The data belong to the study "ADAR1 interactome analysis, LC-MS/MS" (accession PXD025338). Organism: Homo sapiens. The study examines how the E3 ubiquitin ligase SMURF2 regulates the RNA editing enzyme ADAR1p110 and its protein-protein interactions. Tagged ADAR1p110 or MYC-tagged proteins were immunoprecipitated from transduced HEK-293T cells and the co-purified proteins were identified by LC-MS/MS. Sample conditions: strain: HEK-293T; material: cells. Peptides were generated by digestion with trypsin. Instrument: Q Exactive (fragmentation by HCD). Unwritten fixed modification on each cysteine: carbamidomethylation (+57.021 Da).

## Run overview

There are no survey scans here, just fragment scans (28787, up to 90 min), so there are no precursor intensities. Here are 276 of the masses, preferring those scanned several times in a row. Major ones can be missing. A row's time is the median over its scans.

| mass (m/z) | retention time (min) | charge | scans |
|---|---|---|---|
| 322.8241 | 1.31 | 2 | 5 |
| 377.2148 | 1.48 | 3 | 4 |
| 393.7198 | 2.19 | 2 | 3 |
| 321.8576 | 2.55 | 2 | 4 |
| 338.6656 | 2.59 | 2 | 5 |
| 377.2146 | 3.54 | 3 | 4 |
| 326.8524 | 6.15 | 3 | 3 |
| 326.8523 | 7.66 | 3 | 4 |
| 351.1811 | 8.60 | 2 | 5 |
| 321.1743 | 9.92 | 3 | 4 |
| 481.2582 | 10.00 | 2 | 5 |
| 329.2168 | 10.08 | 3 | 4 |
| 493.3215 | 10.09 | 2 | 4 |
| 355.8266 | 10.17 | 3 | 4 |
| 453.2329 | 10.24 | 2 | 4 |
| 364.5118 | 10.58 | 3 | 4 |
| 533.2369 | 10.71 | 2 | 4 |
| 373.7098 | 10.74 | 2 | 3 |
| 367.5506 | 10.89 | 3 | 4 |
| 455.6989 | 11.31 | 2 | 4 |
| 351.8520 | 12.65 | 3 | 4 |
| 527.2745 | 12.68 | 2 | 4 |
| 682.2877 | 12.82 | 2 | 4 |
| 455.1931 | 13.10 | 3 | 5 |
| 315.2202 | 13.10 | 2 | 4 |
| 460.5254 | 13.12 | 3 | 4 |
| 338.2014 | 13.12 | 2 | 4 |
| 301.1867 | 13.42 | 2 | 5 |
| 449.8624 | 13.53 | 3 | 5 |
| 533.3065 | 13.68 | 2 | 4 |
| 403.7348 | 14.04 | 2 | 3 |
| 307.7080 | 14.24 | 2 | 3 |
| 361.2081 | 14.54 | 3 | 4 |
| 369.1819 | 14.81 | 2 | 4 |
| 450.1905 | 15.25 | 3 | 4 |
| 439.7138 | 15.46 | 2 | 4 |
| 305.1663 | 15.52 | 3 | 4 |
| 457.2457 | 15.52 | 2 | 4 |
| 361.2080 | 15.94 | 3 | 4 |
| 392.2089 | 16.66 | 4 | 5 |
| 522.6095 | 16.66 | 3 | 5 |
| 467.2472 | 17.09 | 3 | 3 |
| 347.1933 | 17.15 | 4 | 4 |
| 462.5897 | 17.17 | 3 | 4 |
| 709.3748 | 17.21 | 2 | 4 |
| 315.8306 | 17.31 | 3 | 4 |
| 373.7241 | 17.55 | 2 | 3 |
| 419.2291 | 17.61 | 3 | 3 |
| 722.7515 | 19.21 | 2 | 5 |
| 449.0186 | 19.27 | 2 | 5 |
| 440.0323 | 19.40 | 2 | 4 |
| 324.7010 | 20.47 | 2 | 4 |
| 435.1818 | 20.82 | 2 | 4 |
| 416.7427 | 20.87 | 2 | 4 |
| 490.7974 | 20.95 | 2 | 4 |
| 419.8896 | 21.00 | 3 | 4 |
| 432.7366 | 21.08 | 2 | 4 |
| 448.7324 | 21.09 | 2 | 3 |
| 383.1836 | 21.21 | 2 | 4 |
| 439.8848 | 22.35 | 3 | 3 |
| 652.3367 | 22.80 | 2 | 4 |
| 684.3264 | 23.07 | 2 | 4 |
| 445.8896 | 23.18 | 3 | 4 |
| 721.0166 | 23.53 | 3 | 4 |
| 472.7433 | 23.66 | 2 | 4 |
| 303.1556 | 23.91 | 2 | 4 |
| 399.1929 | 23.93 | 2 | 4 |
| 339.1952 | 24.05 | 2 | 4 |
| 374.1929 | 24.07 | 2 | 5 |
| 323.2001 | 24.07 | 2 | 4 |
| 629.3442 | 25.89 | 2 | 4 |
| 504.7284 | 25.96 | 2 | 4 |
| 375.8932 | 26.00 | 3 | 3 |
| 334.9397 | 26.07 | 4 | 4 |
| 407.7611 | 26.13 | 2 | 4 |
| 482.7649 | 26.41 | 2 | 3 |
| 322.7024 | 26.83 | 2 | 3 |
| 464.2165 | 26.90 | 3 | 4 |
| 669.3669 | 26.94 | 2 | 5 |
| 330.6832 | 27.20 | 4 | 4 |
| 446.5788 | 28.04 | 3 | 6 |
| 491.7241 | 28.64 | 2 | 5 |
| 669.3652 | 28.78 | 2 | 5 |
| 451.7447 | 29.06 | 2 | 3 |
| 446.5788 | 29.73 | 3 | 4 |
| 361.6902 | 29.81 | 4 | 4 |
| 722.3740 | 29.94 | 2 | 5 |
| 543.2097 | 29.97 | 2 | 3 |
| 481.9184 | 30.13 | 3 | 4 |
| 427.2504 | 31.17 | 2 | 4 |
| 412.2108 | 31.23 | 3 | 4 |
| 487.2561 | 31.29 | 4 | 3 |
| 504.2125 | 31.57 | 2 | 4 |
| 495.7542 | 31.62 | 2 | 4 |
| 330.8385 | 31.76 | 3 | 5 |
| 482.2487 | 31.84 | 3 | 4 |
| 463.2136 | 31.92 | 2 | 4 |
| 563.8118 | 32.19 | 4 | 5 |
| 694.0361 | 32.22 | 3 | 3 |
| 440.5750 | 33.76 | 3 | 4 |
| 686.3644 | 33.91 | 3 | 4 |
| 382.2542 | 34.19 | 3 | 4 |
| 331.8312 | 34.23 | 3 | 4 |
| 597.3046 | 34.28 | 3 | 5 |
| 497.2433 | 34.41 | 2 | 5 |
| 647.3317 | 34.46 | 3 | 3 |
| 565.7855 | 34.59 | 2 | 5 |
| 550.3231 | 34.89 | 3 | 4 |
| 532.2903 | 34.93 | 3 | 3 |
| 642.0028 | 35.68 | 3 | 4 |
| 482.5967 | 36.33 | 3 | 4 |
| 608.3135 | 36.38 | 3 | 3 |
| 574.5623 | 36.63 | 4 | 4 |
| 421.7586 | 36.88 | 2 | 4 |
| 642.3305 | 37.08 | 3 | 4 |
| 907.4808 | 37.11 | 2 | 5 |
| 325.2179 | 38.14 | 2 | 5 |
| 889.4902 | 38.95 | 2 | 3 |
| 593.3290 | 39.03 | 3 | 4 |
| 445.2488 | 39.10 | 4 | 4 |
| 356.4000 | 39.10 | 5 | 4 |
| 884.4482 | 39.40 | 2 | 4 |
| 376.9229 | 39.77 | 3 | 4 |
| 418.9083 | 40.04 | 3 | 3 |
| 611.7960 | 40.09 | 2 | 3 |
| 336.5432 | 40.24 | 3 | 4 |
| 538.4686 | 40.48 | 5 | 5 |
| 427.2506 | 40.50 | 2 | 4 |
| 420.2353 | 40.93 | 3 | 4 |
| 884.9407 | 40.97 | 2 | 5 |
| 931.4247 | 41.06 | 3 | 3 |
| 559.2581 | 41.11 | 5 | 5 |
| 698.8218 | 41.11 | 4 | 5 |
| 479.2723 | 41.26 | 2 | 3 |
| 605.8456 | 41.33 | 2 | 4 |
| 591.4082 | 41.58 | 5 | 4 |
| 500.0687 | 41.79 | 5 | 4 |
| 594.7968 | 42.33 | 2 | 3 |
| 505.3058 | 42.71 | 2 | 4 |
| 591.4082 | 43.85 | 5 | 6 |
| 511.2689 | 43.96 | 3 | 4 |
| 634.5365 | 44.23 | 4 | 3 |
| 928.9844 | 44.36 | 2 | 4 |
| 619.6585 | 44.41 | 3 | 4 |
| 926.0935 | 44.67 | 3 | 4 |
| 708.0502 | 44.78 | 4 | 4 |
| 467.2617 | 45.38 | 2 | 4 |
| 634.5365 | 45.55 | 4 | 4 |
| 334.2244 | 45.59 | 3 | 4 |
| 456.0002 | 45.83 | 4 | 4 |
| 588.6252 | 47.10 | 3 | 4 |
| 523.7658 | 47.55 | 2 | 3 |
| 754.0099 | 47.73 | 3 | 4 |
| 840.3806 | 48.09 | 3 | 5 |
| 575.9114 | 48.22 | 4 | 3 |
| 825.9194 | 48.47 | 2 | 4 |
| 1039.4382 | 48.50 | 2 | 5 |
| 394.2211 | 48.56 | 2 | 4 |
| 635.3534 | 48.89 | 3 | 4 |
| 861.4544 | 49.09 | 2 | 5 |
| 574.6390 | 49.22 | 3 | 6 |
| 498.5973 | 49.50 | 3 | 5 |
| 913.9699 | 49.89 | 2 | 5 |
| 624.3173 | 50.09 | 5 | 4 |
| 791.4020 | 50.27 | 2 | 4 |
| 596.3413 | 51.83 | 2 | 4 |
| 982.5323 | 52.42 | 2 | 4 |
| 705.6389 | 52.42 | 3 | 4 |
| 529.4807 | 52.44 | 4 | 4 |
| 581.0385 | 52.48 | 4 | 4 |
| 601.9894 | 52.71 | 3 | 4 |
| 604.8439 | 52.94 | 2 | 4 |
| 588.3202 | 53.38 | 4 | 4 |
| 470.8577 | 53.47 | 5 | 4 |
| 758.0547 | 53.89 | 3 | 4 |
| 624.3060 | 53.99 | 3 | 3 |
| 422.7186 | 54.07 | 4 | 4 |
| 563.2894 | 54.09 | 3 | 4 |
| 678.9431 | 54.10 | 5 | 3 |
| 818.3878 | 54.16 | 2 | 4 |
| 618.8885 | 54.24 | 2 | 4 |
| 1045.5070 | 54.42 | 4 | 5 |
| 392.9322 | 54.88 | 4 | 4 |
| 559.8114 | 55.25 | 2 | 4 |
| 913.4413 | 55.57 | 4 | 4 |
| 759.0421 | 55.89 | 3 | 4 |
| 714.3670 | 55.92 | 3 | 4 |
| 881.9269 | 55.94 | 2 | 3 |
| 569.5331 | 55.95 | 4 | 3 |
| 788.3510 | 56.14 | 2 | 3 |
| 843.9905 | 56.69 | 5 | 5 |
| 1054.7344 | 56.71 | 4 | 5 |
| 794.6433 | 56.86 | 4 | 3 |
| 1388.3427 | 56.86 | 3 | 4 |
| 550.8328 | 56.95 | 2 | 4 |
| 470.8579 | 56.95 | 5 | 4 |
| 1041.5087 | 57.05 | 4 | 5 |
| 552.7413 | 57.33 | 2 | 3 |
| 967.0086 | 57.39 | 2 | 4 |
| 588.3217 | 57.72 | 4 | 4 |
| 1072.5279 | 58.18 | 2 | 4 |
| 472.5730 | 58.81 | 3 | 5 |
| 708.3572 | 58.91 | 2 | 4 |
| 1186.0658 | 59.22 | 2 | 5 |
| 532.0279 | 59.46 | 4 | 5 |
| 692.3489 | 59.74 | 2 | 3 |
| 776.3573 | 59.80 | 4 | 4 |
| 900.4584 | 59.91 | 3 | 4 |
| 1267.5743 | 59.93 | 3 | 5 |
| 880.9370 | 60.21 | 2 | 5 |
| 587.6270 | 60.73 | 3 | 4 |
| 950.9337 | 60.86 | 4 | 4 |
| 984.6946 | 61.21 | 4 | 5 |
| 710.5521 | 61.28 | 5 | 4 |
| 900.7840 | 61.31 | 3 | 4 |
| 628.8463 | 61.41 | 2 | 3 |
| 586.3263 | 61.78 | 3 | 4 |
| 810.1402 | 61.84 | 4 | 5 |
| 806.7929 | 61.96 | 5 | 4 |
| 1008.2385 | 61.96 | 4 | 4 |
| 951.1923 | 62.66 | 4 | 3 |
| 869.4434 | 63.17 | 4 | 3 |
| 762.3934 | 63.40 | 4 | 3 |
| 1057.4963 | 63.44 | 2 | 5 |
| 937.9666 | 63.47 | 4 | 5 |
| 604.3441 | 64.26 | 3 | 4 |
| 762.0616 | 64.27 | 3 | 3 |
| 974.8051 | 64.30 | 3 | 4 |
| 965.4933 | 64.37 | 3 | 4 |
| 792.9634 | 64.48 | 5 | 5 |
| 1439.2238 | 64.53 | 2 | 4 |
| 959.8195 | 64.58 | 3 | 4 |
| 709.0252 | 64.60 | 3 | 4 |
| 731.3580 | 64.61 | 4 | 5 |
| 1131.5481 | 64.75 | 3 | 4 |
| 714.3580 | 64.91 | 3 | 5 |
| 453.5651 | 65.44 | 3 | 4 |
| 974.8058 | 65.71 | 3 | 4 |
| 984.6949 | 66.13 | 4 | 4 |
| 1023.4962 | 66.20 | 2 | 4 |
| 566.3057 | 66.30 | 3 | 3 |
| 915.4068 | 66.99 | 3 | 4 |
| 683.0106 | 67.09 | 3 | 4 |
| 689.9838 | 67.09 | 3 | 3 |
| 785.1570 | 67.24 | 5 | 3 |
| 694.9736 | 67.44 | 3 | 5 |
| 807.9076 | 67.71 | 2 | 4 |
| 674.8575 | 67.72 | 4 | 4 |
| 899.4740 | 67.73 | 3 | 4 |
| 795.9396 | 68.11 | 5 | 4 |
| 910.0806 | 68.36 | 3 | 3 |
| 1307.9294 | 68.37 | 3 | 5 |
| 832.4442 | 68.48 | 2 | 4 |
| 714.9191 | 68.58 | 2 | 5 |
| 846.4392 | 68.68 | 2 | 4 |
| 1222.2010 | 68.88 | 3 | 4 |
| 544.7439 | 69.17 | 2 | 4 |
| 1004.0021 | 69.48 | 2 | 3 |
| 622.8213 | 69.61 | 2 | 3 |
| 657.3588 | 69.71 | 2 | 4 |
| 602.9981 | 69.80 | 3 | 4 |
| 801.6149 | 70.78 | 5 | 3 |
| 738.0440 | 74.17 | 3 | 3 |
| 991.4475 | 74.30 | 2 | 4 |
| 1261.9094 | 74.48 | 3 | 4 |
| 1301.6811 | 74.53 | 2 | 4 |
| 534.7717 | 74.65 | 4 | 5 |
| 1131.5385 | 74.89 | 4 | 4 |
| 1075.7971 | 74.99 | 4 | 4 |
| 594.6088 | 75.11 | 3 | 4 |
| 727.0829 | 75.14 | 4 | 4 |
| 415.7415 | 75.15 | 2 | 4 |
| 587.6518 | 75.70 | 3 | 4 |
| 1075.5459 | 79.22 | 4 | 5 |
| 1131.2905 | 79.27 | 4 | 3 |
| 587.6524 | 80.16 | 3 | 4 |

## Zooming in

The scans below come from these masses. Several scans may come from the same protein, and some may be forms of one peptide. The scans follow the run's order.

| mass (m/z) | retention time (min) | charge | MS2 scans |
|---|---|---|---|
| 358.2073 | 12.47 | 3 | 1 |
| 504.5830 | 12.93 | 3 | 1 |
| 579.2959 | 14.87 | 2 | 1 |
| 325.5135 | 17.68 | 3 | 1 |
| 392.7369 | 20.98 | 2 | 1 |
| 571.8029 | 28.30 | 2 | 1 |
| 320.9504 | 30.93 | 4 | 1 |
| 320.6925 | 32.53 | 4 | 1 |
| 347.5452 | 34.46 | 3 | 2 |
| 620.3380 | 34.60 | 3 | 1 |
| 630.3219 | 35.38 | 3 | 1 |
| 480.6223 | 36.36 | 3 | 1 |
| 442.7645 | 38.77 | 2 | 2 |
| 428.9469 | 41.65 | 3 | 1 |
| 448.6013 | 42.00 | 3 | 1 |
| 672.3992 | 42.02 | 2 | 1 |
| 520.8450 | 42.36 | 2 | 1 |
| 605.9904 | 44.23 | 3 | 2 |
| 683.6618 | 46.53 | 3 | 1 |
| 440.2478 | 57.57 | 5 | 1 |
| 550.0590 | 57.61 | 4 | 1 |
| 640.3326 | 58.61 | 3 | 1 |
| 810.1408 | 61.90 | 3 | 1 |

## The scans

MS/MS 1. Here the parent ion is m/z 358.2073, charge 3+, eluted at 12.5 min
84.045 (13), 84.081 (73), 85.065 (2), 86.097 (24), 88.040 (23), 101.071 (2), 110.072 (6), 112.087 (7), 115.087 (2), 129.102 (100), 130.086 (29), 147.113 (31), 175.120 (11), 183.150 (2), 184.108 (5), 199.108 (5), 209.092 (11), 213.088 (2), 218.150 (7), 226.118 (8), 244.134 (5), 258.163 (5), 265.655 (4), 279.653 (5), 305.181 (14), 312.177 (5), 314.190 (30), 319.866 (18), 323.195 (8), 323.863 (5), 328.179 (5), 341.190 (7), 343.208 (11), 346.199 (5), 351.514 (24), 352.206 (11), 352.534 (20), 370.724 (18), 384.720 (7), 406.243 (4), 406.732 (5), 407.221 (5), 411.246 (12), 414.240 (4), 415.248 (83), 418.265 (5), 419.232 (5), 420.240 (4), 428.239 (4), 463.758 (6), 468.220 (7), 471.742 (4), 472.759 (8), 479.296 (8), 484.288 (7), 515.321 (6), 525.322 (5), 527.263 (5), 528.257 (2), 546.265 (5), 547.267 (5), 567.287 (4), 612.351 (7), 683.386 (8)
Assignment: DKSRAPISAK 0.99
Source protein: Ribose-phosphate pyrophosphokinase 1 (PRPS1, P60891) (or a close relative)
Explained peaks:
129.102 → y1-H2O
415.248 → y8²⁺
84.081 → K-NH3 immonium
147.113 → y1
130.086 → y1-NH3
86.097 → L/I immonium
88.040 → a1
352.534 → p-NH3³⁺
319.866 → y9³⁺
305.181 → y3
352.206 → p-H2O³⁺
226.118 → b2-H2O
479.296 → y9²⁺
384.720 → b7²⁺
218.150 → y2
112.087 → R-NH3 immonium
515.321 → y5
463.758 → b9²⁺
279.653 → b5²⁺
328.179 → b6²⁺
406.732 → y8-NH3²⁺
258.163 → y5²⁺
419.232 → b8-H2O²⁺
418.265 → y4
428.239 → b8²⁺
406.243 → y8-H2O²⁺

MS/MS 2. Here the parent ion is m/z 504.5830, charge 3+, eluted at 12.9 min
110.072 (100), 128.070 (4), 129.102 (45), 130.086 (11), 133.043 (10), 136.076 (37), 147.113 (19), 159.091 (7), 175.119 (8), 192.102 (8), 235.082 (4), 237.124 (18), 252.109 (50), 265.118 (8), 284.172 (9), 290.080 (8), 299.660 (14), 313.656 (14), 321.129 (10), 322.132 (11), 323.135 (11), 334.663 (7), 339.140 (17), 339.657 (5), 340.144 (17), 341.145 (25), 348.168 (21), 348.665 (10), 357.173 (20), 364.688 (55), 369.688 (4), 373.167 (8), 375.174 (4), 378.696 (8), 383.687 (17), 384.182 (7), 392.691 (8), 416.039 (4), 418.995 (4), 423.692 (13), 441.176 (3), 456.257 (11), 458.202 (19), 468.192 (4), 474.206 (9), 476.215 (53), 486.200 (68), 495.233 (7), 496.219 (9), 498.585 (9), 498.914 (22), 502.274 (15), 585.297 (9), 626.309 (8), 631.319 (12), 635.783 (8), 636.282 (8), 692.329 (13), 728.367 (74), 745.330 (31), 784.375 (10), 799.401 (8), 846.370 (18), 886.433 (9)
Assignment: KICSHSAPEQQAR 0.99
Source protein: Surfeit locus protein 6 (SURF6, O75683)
Explained peaks:
110.072 → H immonium
728.367 → y6
364.688 → y6²⁺
498.914 → p-NH3³⁺
348.168 → b6-H2O²⁺
357.173 → b6²⁺
383.687 → b7-H2O²⁺
502.274 → y4
313.656 → b5²⁺
692.329 → y12²⁺
631.319 → y5
133.043 → C(cam) immonium
348.665 → b6-NH3²⁺
784.375 → b7
498.585 → p-H2O³⁺
886.433 → y8
175.119 → y1
636.282 → y11²⁺+i
799.401 → y7
626.309 → b5
392.691 → b7²⁺
635.783 → y11²⁺
384.182 → b7-NH3²⁺

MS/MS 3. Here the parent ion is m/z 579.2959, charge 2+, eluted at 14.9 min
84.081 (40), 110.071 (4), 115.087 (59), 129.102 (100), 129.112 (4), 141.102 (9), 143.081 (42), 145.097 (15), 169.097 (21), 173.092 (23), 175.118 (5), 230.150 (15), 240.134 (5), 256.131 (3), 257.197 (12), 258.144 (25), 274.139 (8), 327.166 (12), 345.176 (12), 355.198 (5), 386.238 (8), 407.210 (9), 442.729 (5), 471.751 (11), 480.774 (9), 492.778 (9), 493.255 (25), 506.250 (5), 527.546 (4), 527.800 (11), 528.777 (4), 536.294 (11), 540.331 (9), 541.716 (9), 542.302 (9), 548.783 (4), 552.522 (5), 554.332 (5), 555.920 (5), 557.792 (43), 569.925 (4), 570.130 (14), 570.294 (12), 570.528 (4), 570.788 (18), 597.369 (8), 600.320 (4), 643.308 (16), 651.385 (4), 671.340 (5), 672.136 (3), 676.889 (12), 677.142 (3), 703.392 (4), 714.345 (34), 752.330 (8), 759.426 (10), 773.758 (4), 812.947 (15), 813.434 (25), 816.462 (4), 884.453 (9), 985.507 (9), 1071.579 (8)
Assignment: TATAVAHCK[Carbamyl]R 0.90
Source protein: Small ribosomal subunit protein uS9 (RPS16, P62249)
Explained peaks:
714.345 → y5
493.255 → y8²⁺
173.092 → b2
570.788 → p-NH3²⁺
643.308 → y4
145.097 → a2
570.294 → p-H2O²⁺
327.166 → b4-H2O
345.176 → b4
407.210 → y6²⁺
884.453 → y7
985.507 → y8
274.139 → b3
506.250 → y3
175.118 → y1
442.729 → y7²⁺
110.071 → H immonium
129.112 → R immonium
528.777 → y9²⁺
256.131 → b3-H2O

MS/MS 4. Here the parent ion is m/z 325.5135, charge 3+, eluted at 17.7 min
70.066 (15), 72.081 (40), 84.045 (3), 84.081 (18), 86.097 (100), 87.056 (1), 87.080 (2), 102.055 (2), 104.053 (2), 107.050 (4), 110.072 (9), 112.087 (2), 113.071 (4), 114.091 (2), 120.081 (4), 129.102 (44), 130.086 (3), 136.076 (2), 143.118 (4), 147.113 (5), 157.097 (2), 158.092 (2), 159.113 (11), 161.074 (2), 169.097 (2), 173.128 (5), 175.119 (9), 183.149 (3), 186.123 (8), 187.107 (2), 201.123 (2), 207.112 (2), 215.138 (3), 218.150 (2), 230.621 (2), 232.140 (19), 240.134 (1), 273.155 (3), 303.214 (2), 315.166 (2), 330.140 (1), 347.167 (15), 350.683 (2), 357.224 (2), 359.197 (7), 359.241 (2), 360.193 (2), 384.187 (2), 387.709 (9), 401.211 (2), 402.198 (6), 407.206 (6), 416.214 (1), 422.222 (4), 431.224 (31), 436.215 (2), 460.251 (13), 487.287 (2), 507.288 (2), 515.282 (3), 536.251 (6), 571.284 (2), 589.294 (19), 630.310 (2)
Assignment: LSGKEIN[Deamidated]GR 0.99
Source protein: Serine/arginine-rich splicing factor 5 (SRSF5, Q13243)
Explained peaks:
86.097 → L/I immonium
431.224 → y8²⁺
589.294 → y5
232.140 → y2
84.081 → K-NH3 immonium
347.167 → y3
460.251 → y4
387.709 → y7²⁺
175.119 → y1
186.123 → internal-GK
359.197 → y6²⁺
402.198 → internal-SGKE
173.128 → a2
422.222 → y8-H2O²⁺
84.045 → E-H2O immonium
273.155 → internal-SGK
515.282 → b5
201.123 → b2
112.087 → R-NH3 immonium
571.284 → y5-H2O
350.683 → y6-NH3²⁺
315.166 → internal-GKE
487.287 → a5
158.092 → y1-NH3
102.055 → E immonium
330.140 → y3-NH3
240.134 → b3-H2O

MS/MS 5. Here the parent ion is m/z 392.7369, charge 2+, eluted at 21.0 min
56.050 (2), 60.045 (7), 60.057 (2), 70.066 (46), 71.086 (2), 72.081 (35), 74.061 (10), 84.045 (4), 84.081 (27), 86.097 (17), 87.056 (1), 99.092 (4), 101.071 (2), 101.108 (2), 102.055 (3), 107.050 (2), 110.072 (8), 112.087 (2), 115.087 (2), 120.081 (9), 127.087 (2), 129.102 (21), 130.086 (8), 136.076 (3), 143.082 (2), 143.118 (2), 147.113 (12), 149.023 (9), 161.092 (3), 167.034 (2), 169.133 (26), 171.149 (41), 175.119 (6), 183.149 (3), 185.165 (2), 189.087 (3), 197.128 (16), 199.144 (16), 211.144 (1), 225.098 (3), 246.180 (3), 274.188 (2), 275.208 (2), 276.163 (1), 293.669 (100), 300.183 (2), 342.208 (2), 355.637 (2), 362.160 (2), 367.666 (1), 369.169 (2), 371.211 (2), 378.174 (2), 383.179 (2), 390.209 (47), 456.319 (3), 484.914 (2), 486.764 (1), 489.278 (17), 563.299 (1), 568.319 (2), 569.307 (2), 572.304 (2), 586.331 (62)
Assignment: VVPVGASR 0.95
Source protein: Suppressor of SWI4 1 homolog (PPAN, Q9NQ55)
Explained peaks:
293.669 → y6²⁺
586.331 → y6
390.209 → y4
70.066 → P immonium
171.149 → a2
72.081 → V immonium
169.133 → internal-VP-CO
489.278 → y5
199.144 → b2
197.128 → internal-VP
60.045 → S immonium
175.119 → y1
112.087 → R-NH3 immonium
569.307 → y6-NH3
568.319 → y6-H2O

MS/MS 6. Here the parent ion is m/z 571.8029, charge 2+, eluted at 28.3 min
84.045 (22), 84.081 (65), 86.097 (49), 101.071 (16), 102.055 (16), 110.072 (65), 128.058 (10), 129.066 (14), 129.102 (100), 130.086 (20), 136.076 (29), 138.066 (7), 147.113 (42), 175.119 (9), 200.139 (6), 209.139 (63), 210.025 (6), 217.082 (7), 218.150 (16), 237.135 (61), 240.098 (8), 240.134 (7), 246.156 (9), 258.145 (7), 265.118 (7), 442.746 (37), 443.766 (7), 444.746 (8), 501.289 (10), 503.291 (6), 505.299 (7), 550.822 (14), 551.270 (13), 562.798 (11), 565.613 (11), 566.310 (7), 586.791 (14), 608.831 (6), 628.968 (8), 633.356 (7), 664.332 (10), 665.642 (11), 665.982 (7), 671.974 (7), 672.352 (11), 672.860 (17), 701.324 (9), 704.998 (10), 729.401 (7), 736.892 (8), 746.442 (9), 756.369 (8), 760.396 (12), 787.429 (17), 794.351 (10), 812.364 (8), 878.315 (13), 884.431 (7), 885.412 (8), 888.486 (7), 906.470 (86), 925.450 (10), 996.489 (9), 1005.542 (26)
Assignment: HVCIQSSLAK 0.99
Source protein: S1 RNA-binding domain-containing protein 1 (SRBD1, Q8N5C6)
Explained peaks:
129.102 → y1-H2O
906.470 → y8
84.081 → K-NH3 immonium
110.072 → H immonium
209.139 → a2
237.135 → b2
86.097 → L/I immonium
147.113 → y1
1005.542 → y9
84.045 → Q-NH3 immonium
130.086 → y1-NH3
218.150 → y2
101.071 → Q immonium
562.798 → p-H2O²⁺
925.450 → b8
794.351 → b7-H2O
996.489 → b9
746.442 → y7
812.364 → b7
505.299 → y5
633.356 → y6
200.139 → y2-H2O

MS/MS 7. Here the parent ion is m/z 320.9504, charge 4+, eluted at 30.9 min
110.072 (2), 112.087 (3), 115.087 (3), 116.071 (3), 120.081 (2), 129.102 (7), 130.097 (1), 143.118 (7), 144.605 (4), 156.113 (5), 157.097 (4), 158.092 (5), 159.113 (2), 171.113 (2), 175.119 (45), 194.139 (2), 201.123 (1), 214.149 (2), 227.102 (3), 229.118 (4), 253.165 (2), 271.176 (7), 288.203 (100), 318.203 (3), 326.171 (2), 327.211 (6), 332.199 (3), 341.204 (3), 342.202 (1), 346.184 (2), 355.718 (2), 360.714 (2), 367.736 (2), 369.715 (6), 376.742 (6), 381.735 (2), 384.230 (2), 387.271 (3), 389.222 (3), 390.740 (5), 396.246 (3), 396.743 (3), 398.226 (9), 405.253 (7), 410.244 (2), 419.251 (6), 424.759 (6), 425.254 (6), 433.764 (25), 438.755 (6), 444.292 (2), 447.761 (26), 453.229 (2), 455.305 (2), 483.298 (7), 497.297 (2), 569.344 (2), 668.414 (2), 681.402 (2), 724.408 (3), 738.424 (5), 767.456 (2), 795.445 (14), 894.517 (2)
Assignment: GLRKPEVGGVIR 0.99
Source protein: Large ribosomal subunit protein uL11m (MRPL11, Q9Y3B7)
Explained peaks:
288.203 → y2
175.119 → y1
447.761 → b9²⁺
129.102 → internal-VG-CO
143.118 → a2
271.176 → y2-NH3
419.251 → b8²⁺
438.755 → b9-H2O²⁺
327.211 → b3
390.740 → b7²⁺
158.092 → y1-NH3
144.605 → y2²⁺
229.118 → internal-EV
157.097 → internal-VG
341.204 → b6²⁺
112.087 → R-NH3 immonium
387.271 → y3
227.102 → internal-PE
332.199 → b6-H2O²⁺
681.402 → b6
171.113 → b2
381.735 → b7-H2O²⁺
894.517 → b9
410.244 → b8-H2O²⁺
194.139 → y3²⁺
444.292 → y4
455.305 → b4
326.171 → internal-PEV
497.297 → b10²⁺
201.123 → internal-EV-CO

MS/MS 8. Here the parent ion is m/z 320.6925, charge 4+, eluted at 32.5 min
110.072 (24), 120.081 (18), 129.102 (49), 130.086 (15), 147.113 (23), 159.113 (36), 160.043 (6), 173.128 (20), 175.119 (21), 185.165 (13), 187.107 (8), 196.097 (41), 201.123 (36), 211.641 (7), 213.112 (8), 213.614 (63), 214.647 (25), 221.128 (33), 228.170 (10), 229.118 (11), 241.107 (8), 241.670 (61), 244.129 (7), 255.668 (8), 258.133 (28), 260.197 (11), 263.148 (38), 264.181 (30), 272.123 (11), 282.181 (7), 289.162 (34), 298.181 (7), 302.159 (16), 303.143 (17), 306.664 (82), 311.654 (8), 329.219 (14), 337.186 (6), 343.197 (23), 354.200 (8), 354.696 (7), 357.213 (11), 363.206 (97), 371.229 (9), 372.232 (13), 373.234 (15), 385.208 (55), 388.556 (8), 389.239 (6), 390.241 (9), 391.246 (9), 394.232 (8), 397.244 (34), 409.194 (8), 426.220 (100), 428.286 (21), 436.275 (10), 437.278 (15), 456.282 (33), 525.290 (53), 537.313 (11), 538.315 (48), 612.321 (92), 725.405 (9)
Assignment: VKDLVLSVHNR 0.99
Source protein: Spliceosome associated factor 3, U4/U6 recycling protein (SART3, Q15020)
Explained peaks:
426.220 → y3
363.206 → y6²⁺
612.321 → y5
306.664 → y5²⁺
213.614 → y3²⁺
525.290 → y4
263.148 → y4²⁺
201.123 → internal-LS
159.113 → internal-SV-CO
289.162 → y2
456.282 → b4
110.072 → H immonium
343.197 → b3
428.286 → a4
175.119 → y1
173.128 → internal-LS-CO
357.213 → internal-KDL
229.118 → internal-DL
228.170 → b2
725.405 → y6
394.232 → y10³⁺
187.107 → internal-SV
409.194 → y3-NH3
354.200 → y6-H2O²⁺
354.696 → y6-NH3²⁺
244.129 → internal-KD

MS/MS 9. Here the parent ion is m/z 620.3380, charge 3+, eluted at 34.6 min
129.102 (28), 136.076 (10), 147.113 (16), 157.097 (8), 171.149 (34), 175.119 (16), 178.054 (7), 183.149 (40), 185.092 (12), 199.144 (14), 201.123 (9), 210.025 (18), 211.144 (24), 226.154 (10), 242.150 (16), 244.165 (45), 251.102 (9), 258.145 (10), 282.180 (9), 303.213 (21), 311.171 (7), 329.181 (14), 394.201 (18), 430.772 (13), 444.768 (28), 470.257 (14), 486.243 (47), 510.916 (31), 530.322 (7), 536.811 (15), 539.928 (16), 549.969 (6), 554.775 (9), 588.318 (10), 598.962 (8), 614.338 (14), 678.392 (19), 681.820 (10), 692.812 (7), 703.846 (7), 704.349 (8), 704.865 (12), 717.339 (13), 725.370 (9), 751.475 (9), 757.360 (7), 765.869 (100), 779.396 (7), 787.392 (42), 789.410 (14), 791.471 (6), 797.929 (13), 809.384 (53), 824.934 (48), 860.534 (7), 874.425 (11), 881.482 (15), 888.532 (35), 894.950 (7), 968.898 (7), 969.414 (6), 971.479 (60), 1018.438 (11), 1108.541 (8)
Assignment: PLAKDLLHPSPEEEKR 0.99
Source protein: Small ribosomal subunit protein eS27 (RPS27, P42677)
Explained peaks:
971.479 → y8
824.934 → y14²⁺
486.243 → y8²⁺
787.392 → y6
183.149 → a2
888.532 → b8
444.768 → b8²⁺
211.144 → b2
303.213 → y2
394.201 → y6²⁺
175.119 → y1
536.811 → b10²⁺
881.482 → y15²⁺
614.338 → p-H2O³⁺
789.410 → y13²⁺
185.092 → internal-PS
874.425 → y7
258.145 → internal-EK
751.475 → b7
725.370 → y12²⁺
282.180 → b3
554.775 → y9²⁺
157.097 → internal-PS-CO
1108.541 → y9
860.534 → a8

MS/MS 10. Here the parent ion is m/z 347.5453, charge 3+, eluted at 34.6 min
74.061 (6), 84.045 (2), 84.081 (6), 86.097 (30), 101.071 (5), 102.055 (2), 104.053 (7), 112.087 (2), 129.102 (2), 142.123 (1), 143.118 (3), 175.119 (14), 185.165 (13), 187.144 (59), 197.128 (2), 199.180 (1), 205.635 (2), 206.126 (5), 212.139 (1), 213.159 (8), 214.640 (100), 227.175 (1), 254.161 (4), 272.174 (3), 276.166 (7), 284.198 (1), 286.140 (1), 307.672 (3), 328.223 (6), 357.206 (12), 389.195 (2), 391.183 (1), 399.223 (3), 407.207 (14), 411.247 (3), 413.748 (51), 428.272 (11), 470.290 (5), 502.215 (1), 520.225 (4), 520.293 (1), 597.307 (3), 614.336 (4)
Assignment: TLLVADPRR 0.99
Source protein: Small ribosomal subunit protein uS9 (RPS16, P62249)
Explained peaks:
214.640 → y3²⁺
187.144 → a2
413.748 → y7²⁺
86.097 → L/I immonium
175.119 → y1
185.165 → internal-LV-CO
357.206 → y6²⁺
428.272 → y3
213.159 → internal-LV
74.061 → a1
328.223 → b3
206.126 → y3-NH3²⁺
470.290 → y8²⁺
614.336 → y5
254.161 → internal-PR
597.307 → y5-NH3
399.223 → internal-LVAD
307.672 → y5²⁺
411.247 → y3-NH3
112.087 → R-NH3 immonium
197.128 → b2-H2O
227.175 → internal-LL
286.140 → internal-VAD
199.180 → internal-LL-CO
284.198 → internal-LVA
Looks chimeric with: KMMEIMTR, 3+, precursor 347.17. Ions: y2 276.166, b3 391.183, y3 407.207, b4 520.225, y4 520.293

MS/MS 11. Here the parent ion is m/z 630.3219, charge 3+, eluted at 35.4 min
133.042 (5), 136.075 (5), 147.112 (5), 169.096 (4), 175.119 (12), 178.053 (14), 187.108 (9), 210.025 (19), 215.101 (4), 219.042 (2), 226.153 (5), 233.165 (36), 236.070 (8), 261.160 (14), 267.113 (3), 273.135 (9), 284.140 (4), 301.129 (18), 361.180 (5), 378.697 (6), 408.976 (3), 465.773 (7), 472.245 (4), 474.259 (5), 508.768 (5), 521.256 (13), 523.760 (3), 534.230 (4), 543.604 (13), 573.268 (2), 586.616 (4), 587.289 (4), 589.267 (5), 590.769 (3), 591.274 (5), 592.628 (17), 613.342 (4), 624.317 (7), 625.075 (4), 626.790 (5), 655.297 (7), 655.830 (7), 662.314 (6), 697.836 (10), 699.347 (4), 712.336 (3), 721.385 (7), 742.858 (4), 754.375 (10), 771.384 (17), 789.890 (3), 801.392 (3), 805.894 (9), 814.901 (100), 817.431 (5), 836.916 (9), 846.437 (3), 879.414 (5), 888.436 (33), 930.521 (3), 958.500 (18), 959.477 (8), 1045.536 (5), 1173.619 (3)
Assignment: IFSGSSHQDLSQKIADR 0.99
Source protein: Ribose-phosphate pyrophosphokinase 1 (PRPS1, P60891) (or a close relative)
Explained peaks:
814.901 → y15²⁺
233.165 → a2
888.436 → y16²⁺
592.628 → y16³⁺
771.384 → y14²⁺
261.160 → b2
543.604 → y15³⁺
175.119 → y1
805.894 → y15-H2O²⁺
624.317 → p-H2O³⁺
465.773 → y8²⁺
474.259 → y4
879.414 → y16-H2O²⁺
361.180 → y3
699.347 → y12²⁺
930.521 → y8
1173.619 → y10

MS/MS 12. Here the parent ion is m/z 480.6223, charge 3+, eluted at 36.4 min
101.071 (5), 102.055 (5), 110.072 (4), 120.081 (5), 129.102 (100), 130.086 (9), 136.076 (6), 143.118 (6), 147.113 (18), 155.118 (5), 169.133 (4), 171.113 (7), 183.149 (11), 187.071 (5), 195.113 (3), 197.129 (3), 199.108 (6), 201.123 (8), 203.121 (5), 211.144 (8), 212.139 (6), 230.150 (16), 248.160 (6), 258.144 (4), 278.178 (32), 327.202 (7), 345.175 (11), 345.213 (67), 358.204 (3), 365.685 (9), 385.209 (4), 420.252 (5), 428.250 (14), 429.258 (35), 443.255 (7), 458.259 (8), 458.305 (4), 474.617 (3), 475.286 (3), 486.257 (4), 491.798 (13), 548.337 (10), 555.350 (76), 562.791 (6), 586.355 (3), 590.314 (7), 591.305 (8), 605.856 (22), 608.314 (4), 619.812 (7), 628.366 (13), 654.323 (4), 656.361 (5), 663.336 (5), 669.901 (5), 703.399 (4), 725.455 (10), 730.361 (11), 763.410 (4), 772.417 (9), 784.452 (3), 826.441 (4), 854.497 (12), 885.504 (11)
Assignment: TKDIKEGIPLPTK 0.99
Source protein: Large ribosomal subunit protein uL11m (MRPL11, Q9Y3B7)
Explained peaks:
129.102 → y1-H2O
555.350 → y5
345.213 → y3
278.178 → y5²⁺
605.856 → y11²⁺
147.113 → y1
230.150 → b2
428.250 → internal-IKEG
491.798 → y9²⁺
854.497 → y8
885.504 → b8
345.175 → b3
183.149 → internal-IP-CO
725.455 → y7
548.337 → y10²⁺
130.086 → y1-NH3
772.417 → b7
211.144 → internal-IP
458.259 → b4
171.113 → internal-GI
327.202 → y3-H2O
443.255 → b8²⁺
143.118 → internal-GI-CO
212.139 → b2-H2O
199.108 → internal-PT
248.160 → y2
187.071 → internal-EG
102.055 → E immonium
669.901 → y12²⁺
258.144 → internal-KE
486.257 → internal-DIKE
358.204 → b6²⁺
586.355 → b5
474.617 → p-H2O³⁺

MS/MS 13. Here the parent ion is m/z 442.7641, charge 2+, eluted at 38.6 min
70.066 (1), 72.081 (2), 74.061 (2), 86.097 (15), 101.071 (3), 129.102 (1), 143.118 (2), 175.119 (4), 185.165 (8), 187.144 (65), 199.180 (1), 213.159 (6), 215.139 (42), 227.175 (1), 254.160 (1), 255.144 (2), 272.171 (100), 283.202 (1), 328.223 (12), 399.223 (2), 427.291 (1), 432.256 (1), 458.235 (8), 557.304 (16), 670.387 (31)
Against scan 10, the neutral mass is about 156.10 Da lighter. The peaks in common include that scan's b3 and y1. Moved by the same mass: scan 10's y3 to 272.171 (y2 here), y5 to 458.235 (y4 here).
Assignment: TLLVADPR 0.99
Source protein: Small ribosomal subunit protein uS9 (RPS16, P62249)
Explained peaks:
272.171 → y2
187.144 → a2
215.139 → b2
670.387 → y6
557.304 → y5
86.097 → L/I immonium
328.223 → b3
458.235 → y4
185.165 → internal-LV-CO
213.159 → internal-LV
175.119 → y1
74.061 → a1
399.223 → internal-LVAD
255.144 → y2-NH3
72.081 → V immonium
199.180 → internal-LL-CO
70.066 → P immonium
427.291 → b4
227.175 → internal-LL
254.160 → y2-H2O

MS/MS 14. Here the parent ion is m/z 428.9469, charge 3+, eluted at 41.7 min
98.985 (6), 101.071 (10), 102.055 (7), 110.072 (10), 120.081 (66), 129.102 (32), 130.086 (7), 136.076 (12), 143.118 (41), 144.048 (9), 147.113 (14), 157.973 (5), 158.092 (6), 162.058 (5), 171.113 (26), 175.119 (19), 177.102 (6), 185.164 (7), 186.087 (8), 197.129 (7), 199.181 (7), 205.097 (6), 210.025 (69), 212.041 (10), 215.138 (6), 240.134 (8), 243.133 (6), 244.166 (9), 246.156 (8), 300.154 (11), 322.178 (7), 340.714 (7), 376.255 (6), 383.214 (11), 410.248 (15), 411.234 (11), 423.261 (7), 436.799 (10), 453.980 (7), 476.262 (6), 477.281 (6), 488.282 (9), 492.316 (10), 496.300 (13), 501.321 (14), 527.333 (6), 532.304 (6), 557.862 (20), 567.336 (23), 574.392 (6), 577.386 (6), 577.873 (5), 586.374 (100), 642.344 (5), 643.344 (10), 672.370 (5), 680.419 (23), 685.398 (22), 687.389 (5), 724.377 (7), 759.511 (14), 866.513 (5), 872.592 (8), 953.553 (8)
Assignment: LGLELGKVVTKK 0.99
Source protein: Ribose-phosphate pyrophosphokinase 1 (PRPS1, P60891) (or a close relative)
Explained peaks:
586.374 → y11²⁺
143.118 → a2
129.102 → y1-H2O
171.113 → b2
557.862 → y10²⁺
759.511 → y7
147.113 → y1
501.321 → y9²⁺
300.154 → internal-GLE
436.799 → y8²⁺
492.316 → y9-H2O²⁺
872.592 → y8
102.055 → E immonium
130.086 → y1-NH3
574.392 → y5
376.255 → y3
Looks chimeric with: FGQSSVLAIHAR, 3+, precursor 429.24. Ions: y1 175.119, b2 205.097, y2 246.156, y3 383.214, y4 496.300, y5 567.336, y6 680.419, y9 953.553

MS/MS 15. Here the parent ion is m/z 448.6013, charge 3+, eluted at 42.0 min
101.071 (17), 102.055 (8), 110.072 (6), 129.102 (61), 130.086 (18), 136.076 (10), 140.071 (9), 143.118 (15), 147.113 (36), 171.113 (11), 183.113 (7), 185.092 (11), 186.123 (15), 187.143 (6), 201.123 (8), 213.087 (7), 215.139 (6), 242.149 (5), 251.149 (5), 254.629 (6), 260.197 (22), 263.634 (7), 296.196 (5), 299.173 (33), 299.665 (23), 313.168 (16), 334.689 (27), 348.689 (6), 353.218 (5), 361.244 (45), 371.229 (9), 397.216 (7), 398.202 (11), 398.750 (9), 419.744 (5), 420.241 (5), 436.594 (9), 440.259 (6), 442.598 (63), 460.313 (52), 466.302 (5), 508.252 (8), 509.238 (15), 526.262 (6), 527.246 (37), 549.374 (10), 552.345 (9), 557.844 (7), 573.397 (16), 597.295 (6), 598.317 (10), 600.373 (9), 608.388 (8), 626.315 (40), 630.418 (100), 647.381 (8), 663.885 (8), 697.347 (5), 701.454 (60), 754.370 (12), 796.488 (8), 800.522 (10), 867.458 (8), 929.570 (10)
Assignment: QTGKEVAGLVTLK 0.99
Source protein: Large ribosomal subunit protein uL11m (MRPL11, Q9Y3B7)
Explained peaks:
630.418 → y6
442.598 → p-H2O³⁺
129.102 → y1-H2O
701.454 → y7
460.313 → y4
361.244 → y3
626.315 → b6-NH3
527.246 → b5-NH3
147.113 → y1
260.197 → y2
130.086 → y1-NH3
101.071 → a1
313.168 → b6-H2O²⁺
573.397 → y5
143.118 → internal-VA-CO
186.123 → internal-GK
754.370 → b8-NH3
398.202 → b4-NH3
171.113 → internal-VA
800.522 → y8
929.570 → y9
371.229 → internal-GLVT
867.458 → b9-NH3
102.055 → E immonium
201.123 → internal-VT
557.844 → y11²⁺
183.113 → internal-VT-H2O
397.216 → b4-H2O
263.634 → b5-H2O²⁺
213.087 → b2-NH3
187.143 → internal-TL-CO
215.139 → internal-TL
348.689 → b7-H2O²⁺
526.262 → b5-H2O
697.347 → b7-NH3
242.149 → internal-AGL

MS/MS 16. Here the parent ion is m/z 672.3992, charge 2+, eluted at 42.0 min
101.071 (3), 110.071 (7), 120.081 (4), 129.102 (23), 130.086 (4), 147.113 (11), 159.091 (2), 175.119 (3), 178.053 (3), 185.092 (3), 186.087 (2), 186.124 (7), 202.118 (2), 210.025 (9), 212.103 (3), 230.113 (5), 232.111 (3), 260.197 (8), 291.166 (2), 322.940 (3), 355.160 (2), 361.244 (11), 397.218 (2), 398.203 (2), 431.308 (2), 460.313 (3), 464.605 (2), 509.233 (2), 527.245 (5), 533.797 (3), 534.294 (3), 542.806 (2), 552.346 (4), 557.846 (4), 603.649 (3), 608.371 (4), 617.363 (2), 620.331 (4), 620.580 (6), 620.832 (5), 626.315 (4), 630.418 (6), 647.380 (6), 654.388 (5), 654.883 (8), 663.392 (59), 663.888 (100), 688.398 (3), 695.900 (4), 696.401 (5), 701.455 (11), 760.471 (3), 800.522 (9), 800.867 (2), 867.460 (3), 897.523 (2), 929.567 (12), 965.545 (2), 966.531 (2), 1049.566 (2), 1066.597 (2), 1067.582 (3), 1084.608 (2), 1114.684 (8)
Same neutral mass as scan 15, at another charge and at about the same time. Shared peaks include that scan's y2, y3, y4, y6, y7, y8, y9 and y11²⁺.
Assignment: QTGKEVAGLVTLK 0.99
Source protein: Large ribosomal subunit protein uL11m (MRPL11, Q9Y3B7)
Explained peaks:
663.888 → p-NH3²⁺
663.392 → p-H2O²⁺
129.102 → y1-H2O
929.567 → y9
361.244 → y3
147.113 → y1
701.455 → y7
800.522 → y8
260.197 → y2
1114.684 → y11
186.124 → internal-GK
630.418 → y6
527.245 → b5-NH3
230.113 → b2
608.371 → y12²⁺
626.315 → b6-NH3
130.086 → y1-NH3
557.846 → y11²⁺
534.294 → b11-NH3²⁺
212.103 → b2-H2O
460.313 → y4
533.797 → b11-H2O²⁺
867.460 → b9-NH3
101.071 → a1
1067.582 → b11-NH3
966.531 → b10-NH3
202.118 → a2
397.218 → b4-H2O
398.203 → b4-NH3
1084.608 → b11
542.806 → b11²⁺
965.545 → b10-H2O
1066.597 → b11-H2O

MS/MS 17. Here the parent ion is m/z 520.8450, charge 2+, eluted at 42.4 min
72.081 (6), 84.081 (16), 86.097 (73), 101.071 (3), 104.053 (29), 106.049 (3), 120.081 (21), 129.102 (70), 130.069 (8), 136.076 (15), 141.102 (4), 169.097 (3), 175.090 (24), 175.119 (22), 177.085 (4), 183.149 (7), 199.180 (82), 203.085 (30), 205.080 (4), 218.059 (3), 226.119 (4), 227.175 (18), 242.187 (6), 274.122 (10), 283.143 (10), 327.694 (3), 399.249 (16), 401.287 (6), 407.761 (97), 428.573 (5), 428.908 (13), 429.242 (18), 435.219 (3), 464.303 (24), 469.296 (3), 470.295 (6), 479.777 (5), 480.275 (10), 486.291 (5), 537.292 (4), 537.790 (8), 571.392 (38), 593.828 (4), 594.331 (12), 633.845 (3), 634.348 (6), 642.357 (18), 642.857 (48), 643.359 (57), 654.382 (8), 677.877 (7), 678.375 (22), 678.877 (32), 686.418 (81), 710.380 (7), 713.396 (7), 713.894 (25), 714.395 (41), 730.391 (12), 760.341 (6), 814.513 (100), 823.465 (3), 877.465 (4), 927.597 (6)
Assignment: LIKDGLIIR 0.99
Source protein: Large ribosomal subunit protein eL19 (RPL19, P84098)
Explained peaks:
814.513 → y7
407.761 → y7²⁺
199.180 → a2
686.418 → y6
86.097 → L/I immonium
571.392 → y5
464.303 → y8²⁺
175.119 → y1
227.175 → b2
84.081 → K-NH3 immonium
399.249 → y7-NH3²⁺
927.597 → y8
401.287 → y3
242.187 → internal-IK
470.295 → b4

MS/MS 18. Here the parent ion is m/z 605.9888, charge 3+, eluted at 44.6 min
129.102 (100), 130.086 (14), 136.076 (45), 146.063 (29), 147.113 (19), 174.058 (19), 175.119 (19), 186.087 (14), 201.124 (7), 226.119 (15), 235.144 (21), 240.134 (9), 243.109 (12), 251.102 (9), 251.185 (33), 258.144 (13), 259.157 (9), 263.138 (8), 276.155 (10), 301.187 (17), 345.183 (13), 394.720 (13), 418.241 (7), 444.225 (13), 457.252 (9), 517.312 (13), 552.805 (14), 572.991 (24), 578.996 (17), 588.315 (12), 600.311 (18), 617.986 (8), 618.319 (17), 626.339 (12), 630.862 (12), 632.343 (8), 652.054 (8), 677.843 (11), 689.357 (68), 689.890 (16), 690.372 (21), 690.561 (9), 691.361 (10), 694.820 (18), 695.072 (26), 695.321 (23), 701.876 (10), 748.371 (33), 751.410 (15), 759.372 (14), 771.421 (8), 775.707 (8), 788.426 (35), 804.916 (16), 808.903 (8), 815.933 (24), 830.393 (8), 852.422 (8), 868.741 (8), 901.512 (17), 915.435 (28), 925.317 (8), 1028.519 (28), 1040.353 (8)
Assignment: ANEVDRMVLVGDVKDR 0.90
Source protein: Ribose-phosphate pyrophosphokinase 1 (PRPS1, P60891) (or a close relative)
Explained peaks:
689.357 → y6
788.426 → y7
1028.519 → b9
915.435 → b8
815.933 → y14²⁺
175.119 → y1
600.311 → p-NH3³⁺
901.512 → y8
751.410 → y13²⁺
186.087 → b2
394.720 → y7²⁺
517.312 → y4
345.183 → y6²⁺
701.876 → y12²⁺
259.157 → y4²⁺
632.343 → y5
418.241 → y3

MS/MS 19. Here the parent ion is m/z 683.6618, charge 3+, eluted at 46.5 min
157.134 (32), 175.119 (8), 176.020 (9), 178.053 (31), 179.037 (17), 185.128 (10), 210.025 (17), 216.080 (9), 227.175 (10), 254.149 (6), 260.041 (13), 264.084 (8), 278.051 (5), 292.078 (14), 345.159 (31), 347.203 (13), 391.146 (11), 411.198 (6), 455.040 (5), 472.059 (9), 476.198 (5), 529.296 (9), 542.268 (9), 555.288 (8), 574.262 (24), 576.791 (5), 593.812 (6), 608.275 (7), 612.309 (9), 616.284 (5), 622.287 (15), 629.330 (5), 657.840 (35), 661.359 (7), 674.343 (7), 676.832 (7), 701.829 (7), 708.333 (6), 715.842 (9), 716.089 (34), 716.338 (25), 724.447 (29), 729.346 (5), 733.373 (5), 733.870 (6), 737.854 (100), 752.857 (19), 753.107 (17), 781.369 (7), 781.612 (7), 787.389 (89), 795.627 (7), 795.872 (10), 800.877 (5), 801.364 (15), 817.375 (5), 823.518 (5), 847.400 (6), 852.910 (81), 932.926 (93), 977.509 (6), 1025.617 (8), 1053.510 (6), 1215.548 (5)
Assignment: ALCMVCGAEIRAPSADTAR 0.99
Source protein: Spindlin interactor and repressor of chromatin-binding protein (SPINDOC, Q9BUA3)
Explained peaks:
737.854 → y14²⁺
932.926 → y17²⁺
787.389 → y15²⁺
852.910 → y16²⁺
657.840 → y13²⁺
157.134 → a2
345.159 → b3
622.287 → b11-H2O²⁺
292.078 → internal-CM
347.203 → y3
391.146 → internal-CMV
185.128 → b2
529.296 → y10²⁺
264.084 → internal-CM-CO
175.119 → y1
593.812 → y11²⁺
476.198 → b4
729.346 → y14-NH3²⁺
629.330 → y12²⁺

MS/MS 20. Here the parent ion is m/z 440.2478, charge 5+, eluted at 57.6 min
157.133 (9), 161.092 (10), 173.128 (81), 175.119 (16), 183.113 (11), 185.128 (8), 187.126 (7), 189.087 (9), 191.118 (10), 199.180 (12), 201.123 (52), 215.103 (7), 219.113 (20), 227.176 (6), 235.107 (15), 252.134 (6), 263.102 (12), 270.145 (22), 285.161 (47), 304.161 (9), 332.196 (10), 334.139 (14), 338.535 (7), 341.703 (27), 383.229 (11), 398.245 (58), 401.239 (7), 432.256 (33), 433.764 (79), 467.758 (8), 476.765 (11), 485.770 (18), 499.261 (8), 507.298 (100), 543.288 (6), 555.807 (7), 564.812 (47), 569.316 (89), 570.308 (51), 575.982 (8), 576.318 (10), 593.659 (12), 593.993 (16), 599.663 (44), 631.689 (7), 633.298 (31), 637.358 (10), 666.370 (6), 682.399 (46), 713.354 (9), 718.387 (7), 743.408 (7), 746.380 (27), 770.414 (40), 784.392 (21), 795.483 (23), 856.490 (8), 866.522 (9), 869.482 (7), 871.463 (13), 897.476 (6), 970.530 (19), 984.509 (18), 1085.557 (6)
Assignment: VTSIADRLNVDFALIHKER 0.99
Source protein: Ribose-phosphate pyrophosphokinase 1 (PRPS1, P60891)
Explained peaks:
507.298 → y8²⁺
569.316 → y4
173.128 → a2
433.764 → y7²⁺
398.245 → y6²⁺
201.123 → b2
564.812 → y9²⁺
285.161 → y4²⁺
682.399 → y5
599.663 → y15³⁺
432.256 → y3
341.703 → y5²⁺
795.483 → y6
270.145 → b3-H2O
219.113 → internal-FA
970.530 → b9
485.770 → b9²⁺
175.119 → y1
235.107 → internal-DF-CO
334.139 → internal-DFA
263.102 → internal-DF
199.180 → internal-LI-CO
183.113 → b2-H2O
383.229 → b4-H2O
476.765 → b9-H2O²⁺
161.092 → internal-TS-CO
191.118 → internal-FA-CO
332.196 → internal-FAL
576.318 → y14³⁺+i
637.358 → y16³⁺
866.522 → y7
304.161 → y2
157.133 → internal-IA-CO
189.087 → internal-TS
575.982 → y14³⁺
499.261 → internal-DRLN
856.490 → b8
185.128 → internal-IA
401.239 → b4
743.408 → b7
215.103 → internal-VD
338.535 → y8³⁺
555.807 → y9-H2O²⁺
666.370 → y17³⁺
227.176 → internal-LI

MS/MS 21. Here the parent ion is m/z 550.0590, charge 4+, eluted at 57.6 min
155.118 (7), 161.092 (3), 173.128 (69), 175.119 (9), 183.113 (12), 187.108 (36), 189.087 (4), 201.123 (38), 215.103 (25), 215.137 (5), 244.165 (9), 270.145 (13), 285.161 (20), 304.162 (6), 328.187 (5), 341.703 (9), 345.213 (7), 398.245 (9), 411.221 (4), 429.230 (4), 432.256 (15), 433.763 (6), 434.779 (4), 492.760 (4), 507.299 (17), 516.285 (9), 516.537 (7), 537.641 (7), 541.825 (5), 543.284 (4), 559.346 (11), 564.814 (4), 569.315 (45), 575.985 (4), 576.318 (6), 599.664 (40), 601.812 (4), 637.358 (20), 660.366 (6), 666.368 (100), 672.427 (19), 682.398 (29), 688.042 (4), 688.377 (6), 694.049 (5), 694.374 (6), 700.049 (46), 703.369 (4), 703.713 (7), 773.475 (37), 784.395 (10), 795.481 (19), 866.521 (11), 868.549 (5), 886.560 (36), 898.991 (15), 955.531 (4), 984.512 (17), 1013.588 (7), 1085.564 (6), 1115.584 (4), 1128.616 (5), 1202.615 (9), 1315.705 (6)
The same neutral mass as scan 20, in a different charge state and at about the same time. The peaks in common include scan 20's y7, y7²⁺, y8²⁺, y9²⁺, y14³⁺, y15³⁺, y16³⁺ and y17³⁺.
Assignment: VTSIADRLNVDFALIHKER 0.99
Source protein: Ribose-phosphate pyrophosphokinase 1 (PRPS1, P60891)
Explained peaks:
666.368 → y17³⁺
173.128 → a2
700.049 → y18³⁺
569.315 → y4
599.664 → y15³⁺
201.123 → b2
682.398 → y5
285.161 → y4²⁺
637.358 → y16³⁺
795.481 → y6
507.299 → y8²⁺
432.256 → y3
898.991 → y15²⁺
270.145 → b3-H2O
183.113 → b2-H2O
866.521 → y7
175.119 → y1
398.245 → y6²⁺
341.703 → y5²⁺
1013.588 → y8
537.641 → y13³⁺
576.318 → y14³⁺+i
304.162 → y2
433.763 → y7²⁺
1128.616 → y9
955.531 → y16²⁺
564.814 → y9²⁺
575.985 → y14³⁺
189.087 → internal-TS
161.092 → internal-TS-CO
Looks chimeric with: DVLTITLTPK, 2+, precursor 550.83. Ions: b2 215.103, y2 244.165, b3 328.187, y3 345.213, y5 559.346, y6 672.427, y7 773.475, y8 886.560

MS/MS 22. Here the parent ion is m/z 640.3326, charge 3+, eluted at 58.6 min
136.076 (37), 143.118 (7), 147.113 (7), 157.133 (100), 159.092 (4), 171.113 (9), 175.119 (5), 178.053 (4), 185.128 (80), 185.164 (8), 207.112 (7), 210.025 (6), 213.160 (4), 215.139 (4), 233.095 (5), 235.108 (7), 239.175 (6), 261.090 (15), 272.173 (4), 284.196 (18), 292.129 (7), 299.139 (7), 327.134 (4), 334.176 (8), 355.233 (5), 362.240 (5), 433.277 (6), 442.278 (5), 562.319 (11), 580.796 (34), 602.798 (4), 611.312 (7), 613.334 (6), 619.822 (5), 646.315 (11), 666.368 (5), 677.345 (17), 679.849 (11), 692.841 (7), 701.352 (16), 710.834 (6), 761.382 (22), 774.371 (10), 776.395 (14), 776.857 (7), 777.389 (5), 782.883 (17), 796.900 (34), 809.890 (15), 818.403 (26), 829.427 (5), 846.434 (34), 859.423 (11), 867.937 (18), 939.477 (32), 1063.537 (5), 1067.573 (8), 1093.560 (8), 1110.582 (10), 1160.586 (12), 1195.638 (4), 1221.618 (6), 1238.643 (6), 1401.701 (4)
Assignment: ALVAYYQK[Carbamyl]YVDEASKK 0.85
Source protein: Small ribosomal subunit protein uS9 (RPS16, P62249)
Explained peaks:
157.133 → a2
185.128 → b2
136.076 → Y immonium
939.477 → y8
818.403 → y13²⁺
867.937 → y14²⁺
284.196 → b3
782.883 → y12²⁺
677.345 → y6
701.352 → y11²⁺
809.890 → y13-NH3²⁺
859.423 → y14-NH3²⁺
562.319 → y5
774.371 → y12-NH3²⁺
1110.582 → y9
171.113 → internal-VA
334.176 → internal-VAY
185.164 → internal-LV-CO
1093.560 → y9-NH3
692.841 → y11-NH3²⁺
611.312 → y10-NH3²⁺
299.139 → internal-YY-CO
292.129 → internal-YQ
143.118 → internal-VA-CO
147.113 → y1
235.108 → internal-AY
207.112 → internal-AY-CO
433.277 → y4
1221.618 → y10-NH3
1238.643 → y10
362.240 → y3
619.822 → y10²⁺
355.233 → b4
213.160 → internal-LV
1401.701 → y11
327.134 → internal-YY

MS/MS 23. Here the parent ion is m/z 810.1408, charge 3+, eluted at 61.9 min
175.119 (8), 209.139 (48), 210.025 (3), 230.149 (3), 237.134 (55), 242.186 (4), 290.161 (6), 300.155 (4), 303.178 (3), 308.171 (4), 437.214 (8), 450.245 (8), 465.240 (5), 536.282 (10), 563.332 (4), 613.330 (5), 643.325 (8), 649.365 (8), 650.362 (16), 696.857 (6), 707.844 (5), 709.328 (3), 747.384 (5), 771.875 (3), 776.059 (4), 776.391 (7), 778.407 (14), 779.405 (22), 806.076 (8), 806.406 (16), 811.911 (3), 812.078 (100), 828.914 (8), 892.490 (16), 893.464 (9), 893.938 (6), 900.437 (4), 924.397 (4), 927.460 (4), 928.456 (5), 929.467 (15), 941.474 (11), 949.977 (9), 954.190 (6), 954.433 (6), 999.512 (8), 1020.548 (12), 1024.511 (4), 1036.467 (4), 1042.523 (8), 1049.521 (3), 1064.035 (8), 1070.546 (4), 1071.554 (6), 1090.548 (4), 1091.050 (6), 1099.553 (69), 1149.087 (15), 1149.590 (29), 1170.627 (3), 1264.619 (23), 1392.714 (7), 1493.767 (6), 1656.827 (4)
Assignment: no confident match

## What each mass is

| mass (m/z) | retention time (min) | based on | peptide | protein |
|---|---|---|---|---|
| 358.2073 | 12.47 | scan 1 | DKSRAPISAK | PRPS1 (or a close relative) |
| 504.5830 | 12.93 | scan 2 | KICSHSAPEQQAR | SURF6 |
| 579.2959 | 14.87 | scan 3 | TATAVAHCK[Carbamyl]R | RPS16 |
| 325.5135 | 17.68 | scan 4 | LSGKEIN[Deamidated]GR | SRSF5 |
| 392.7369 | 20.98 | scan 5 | VVPVGASR | PPAN |
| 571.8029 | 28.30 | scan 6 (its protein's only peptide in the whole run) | HVCIQSSLAK | SRBD1 (rests on one peptide) |
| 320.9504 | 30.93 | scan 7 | GLRKPEVGGVIR | MRPL11 |
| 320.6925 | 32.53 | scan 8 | VKDLVLSVHNR | SART3 |
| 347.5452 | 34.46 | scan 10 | TLLVADPRR | RPS16 |
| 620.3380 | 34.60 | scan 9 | PLAKDLLHPSPEEEKR | RPS27 |
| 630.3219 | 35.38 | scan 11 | IFSGSSHQDLSQKIADR | PRPS1 (or a close relative) |
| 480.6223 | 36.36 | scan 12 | TKDIKEGIPLPTK | MRPL11 |
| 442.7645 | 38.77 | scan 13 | TLLVADPR | RPS16 |
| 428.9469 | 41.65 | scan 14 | LGLELGKVVTKK | PRPS1 (or a close relative) |
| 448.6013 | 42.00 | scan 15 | QTGKEVAGLVTLK | MRPL11 |
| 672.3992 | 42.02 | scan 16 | QTGKEVAGLVTLK | MRPL11 |
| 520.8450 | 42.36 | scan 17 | LIKDGLIIR | RPL19 |
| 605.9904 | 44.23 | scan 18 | ANEVDRMVLVGDVKDR | PRPS1 (or a close relative) |
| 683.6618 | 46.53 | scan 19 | ALCMVCGAEIRAPSADTAR | SPINDOC |
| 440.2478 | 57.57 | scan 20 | VTSIADRLNVDFALIHKER | PRPS1 |
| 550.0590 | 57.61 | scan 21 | VTSIADRLNVDFALIHKER | PRPS1 |
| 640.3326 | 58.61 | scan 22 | ALVAYYQK[Carbamyl]YVDEASKK | RPS16 |
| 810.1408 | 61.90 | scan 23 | unknown | - |

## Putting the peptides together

- Scans 1, 11, 14, 18, 20 and 21: 5 peptides of Ribose-phosphate pyrophosphokinase 1 (PRPS1, P60891). These scans cover residues 6-34, 101-110, 178-196 and 199-214 of its 318 residues. 4 of the peptides could also come from a close relative.
- Scans 3, 10, 13 and 22: 4 peptides of Small ribosomal subunit protein uS9 (RPS16, P62249). These scans cover residues 18-27, 91-106 and 118-126 of its 146 residues.
- Scans 7, 12, 15 and 16: 3 peptides of Large ribosomal subunit protein uL11m (MRPL11, Q9Y3B7). These scans cover residues 10-21, 57-69 and 103-115 of its 192 residues.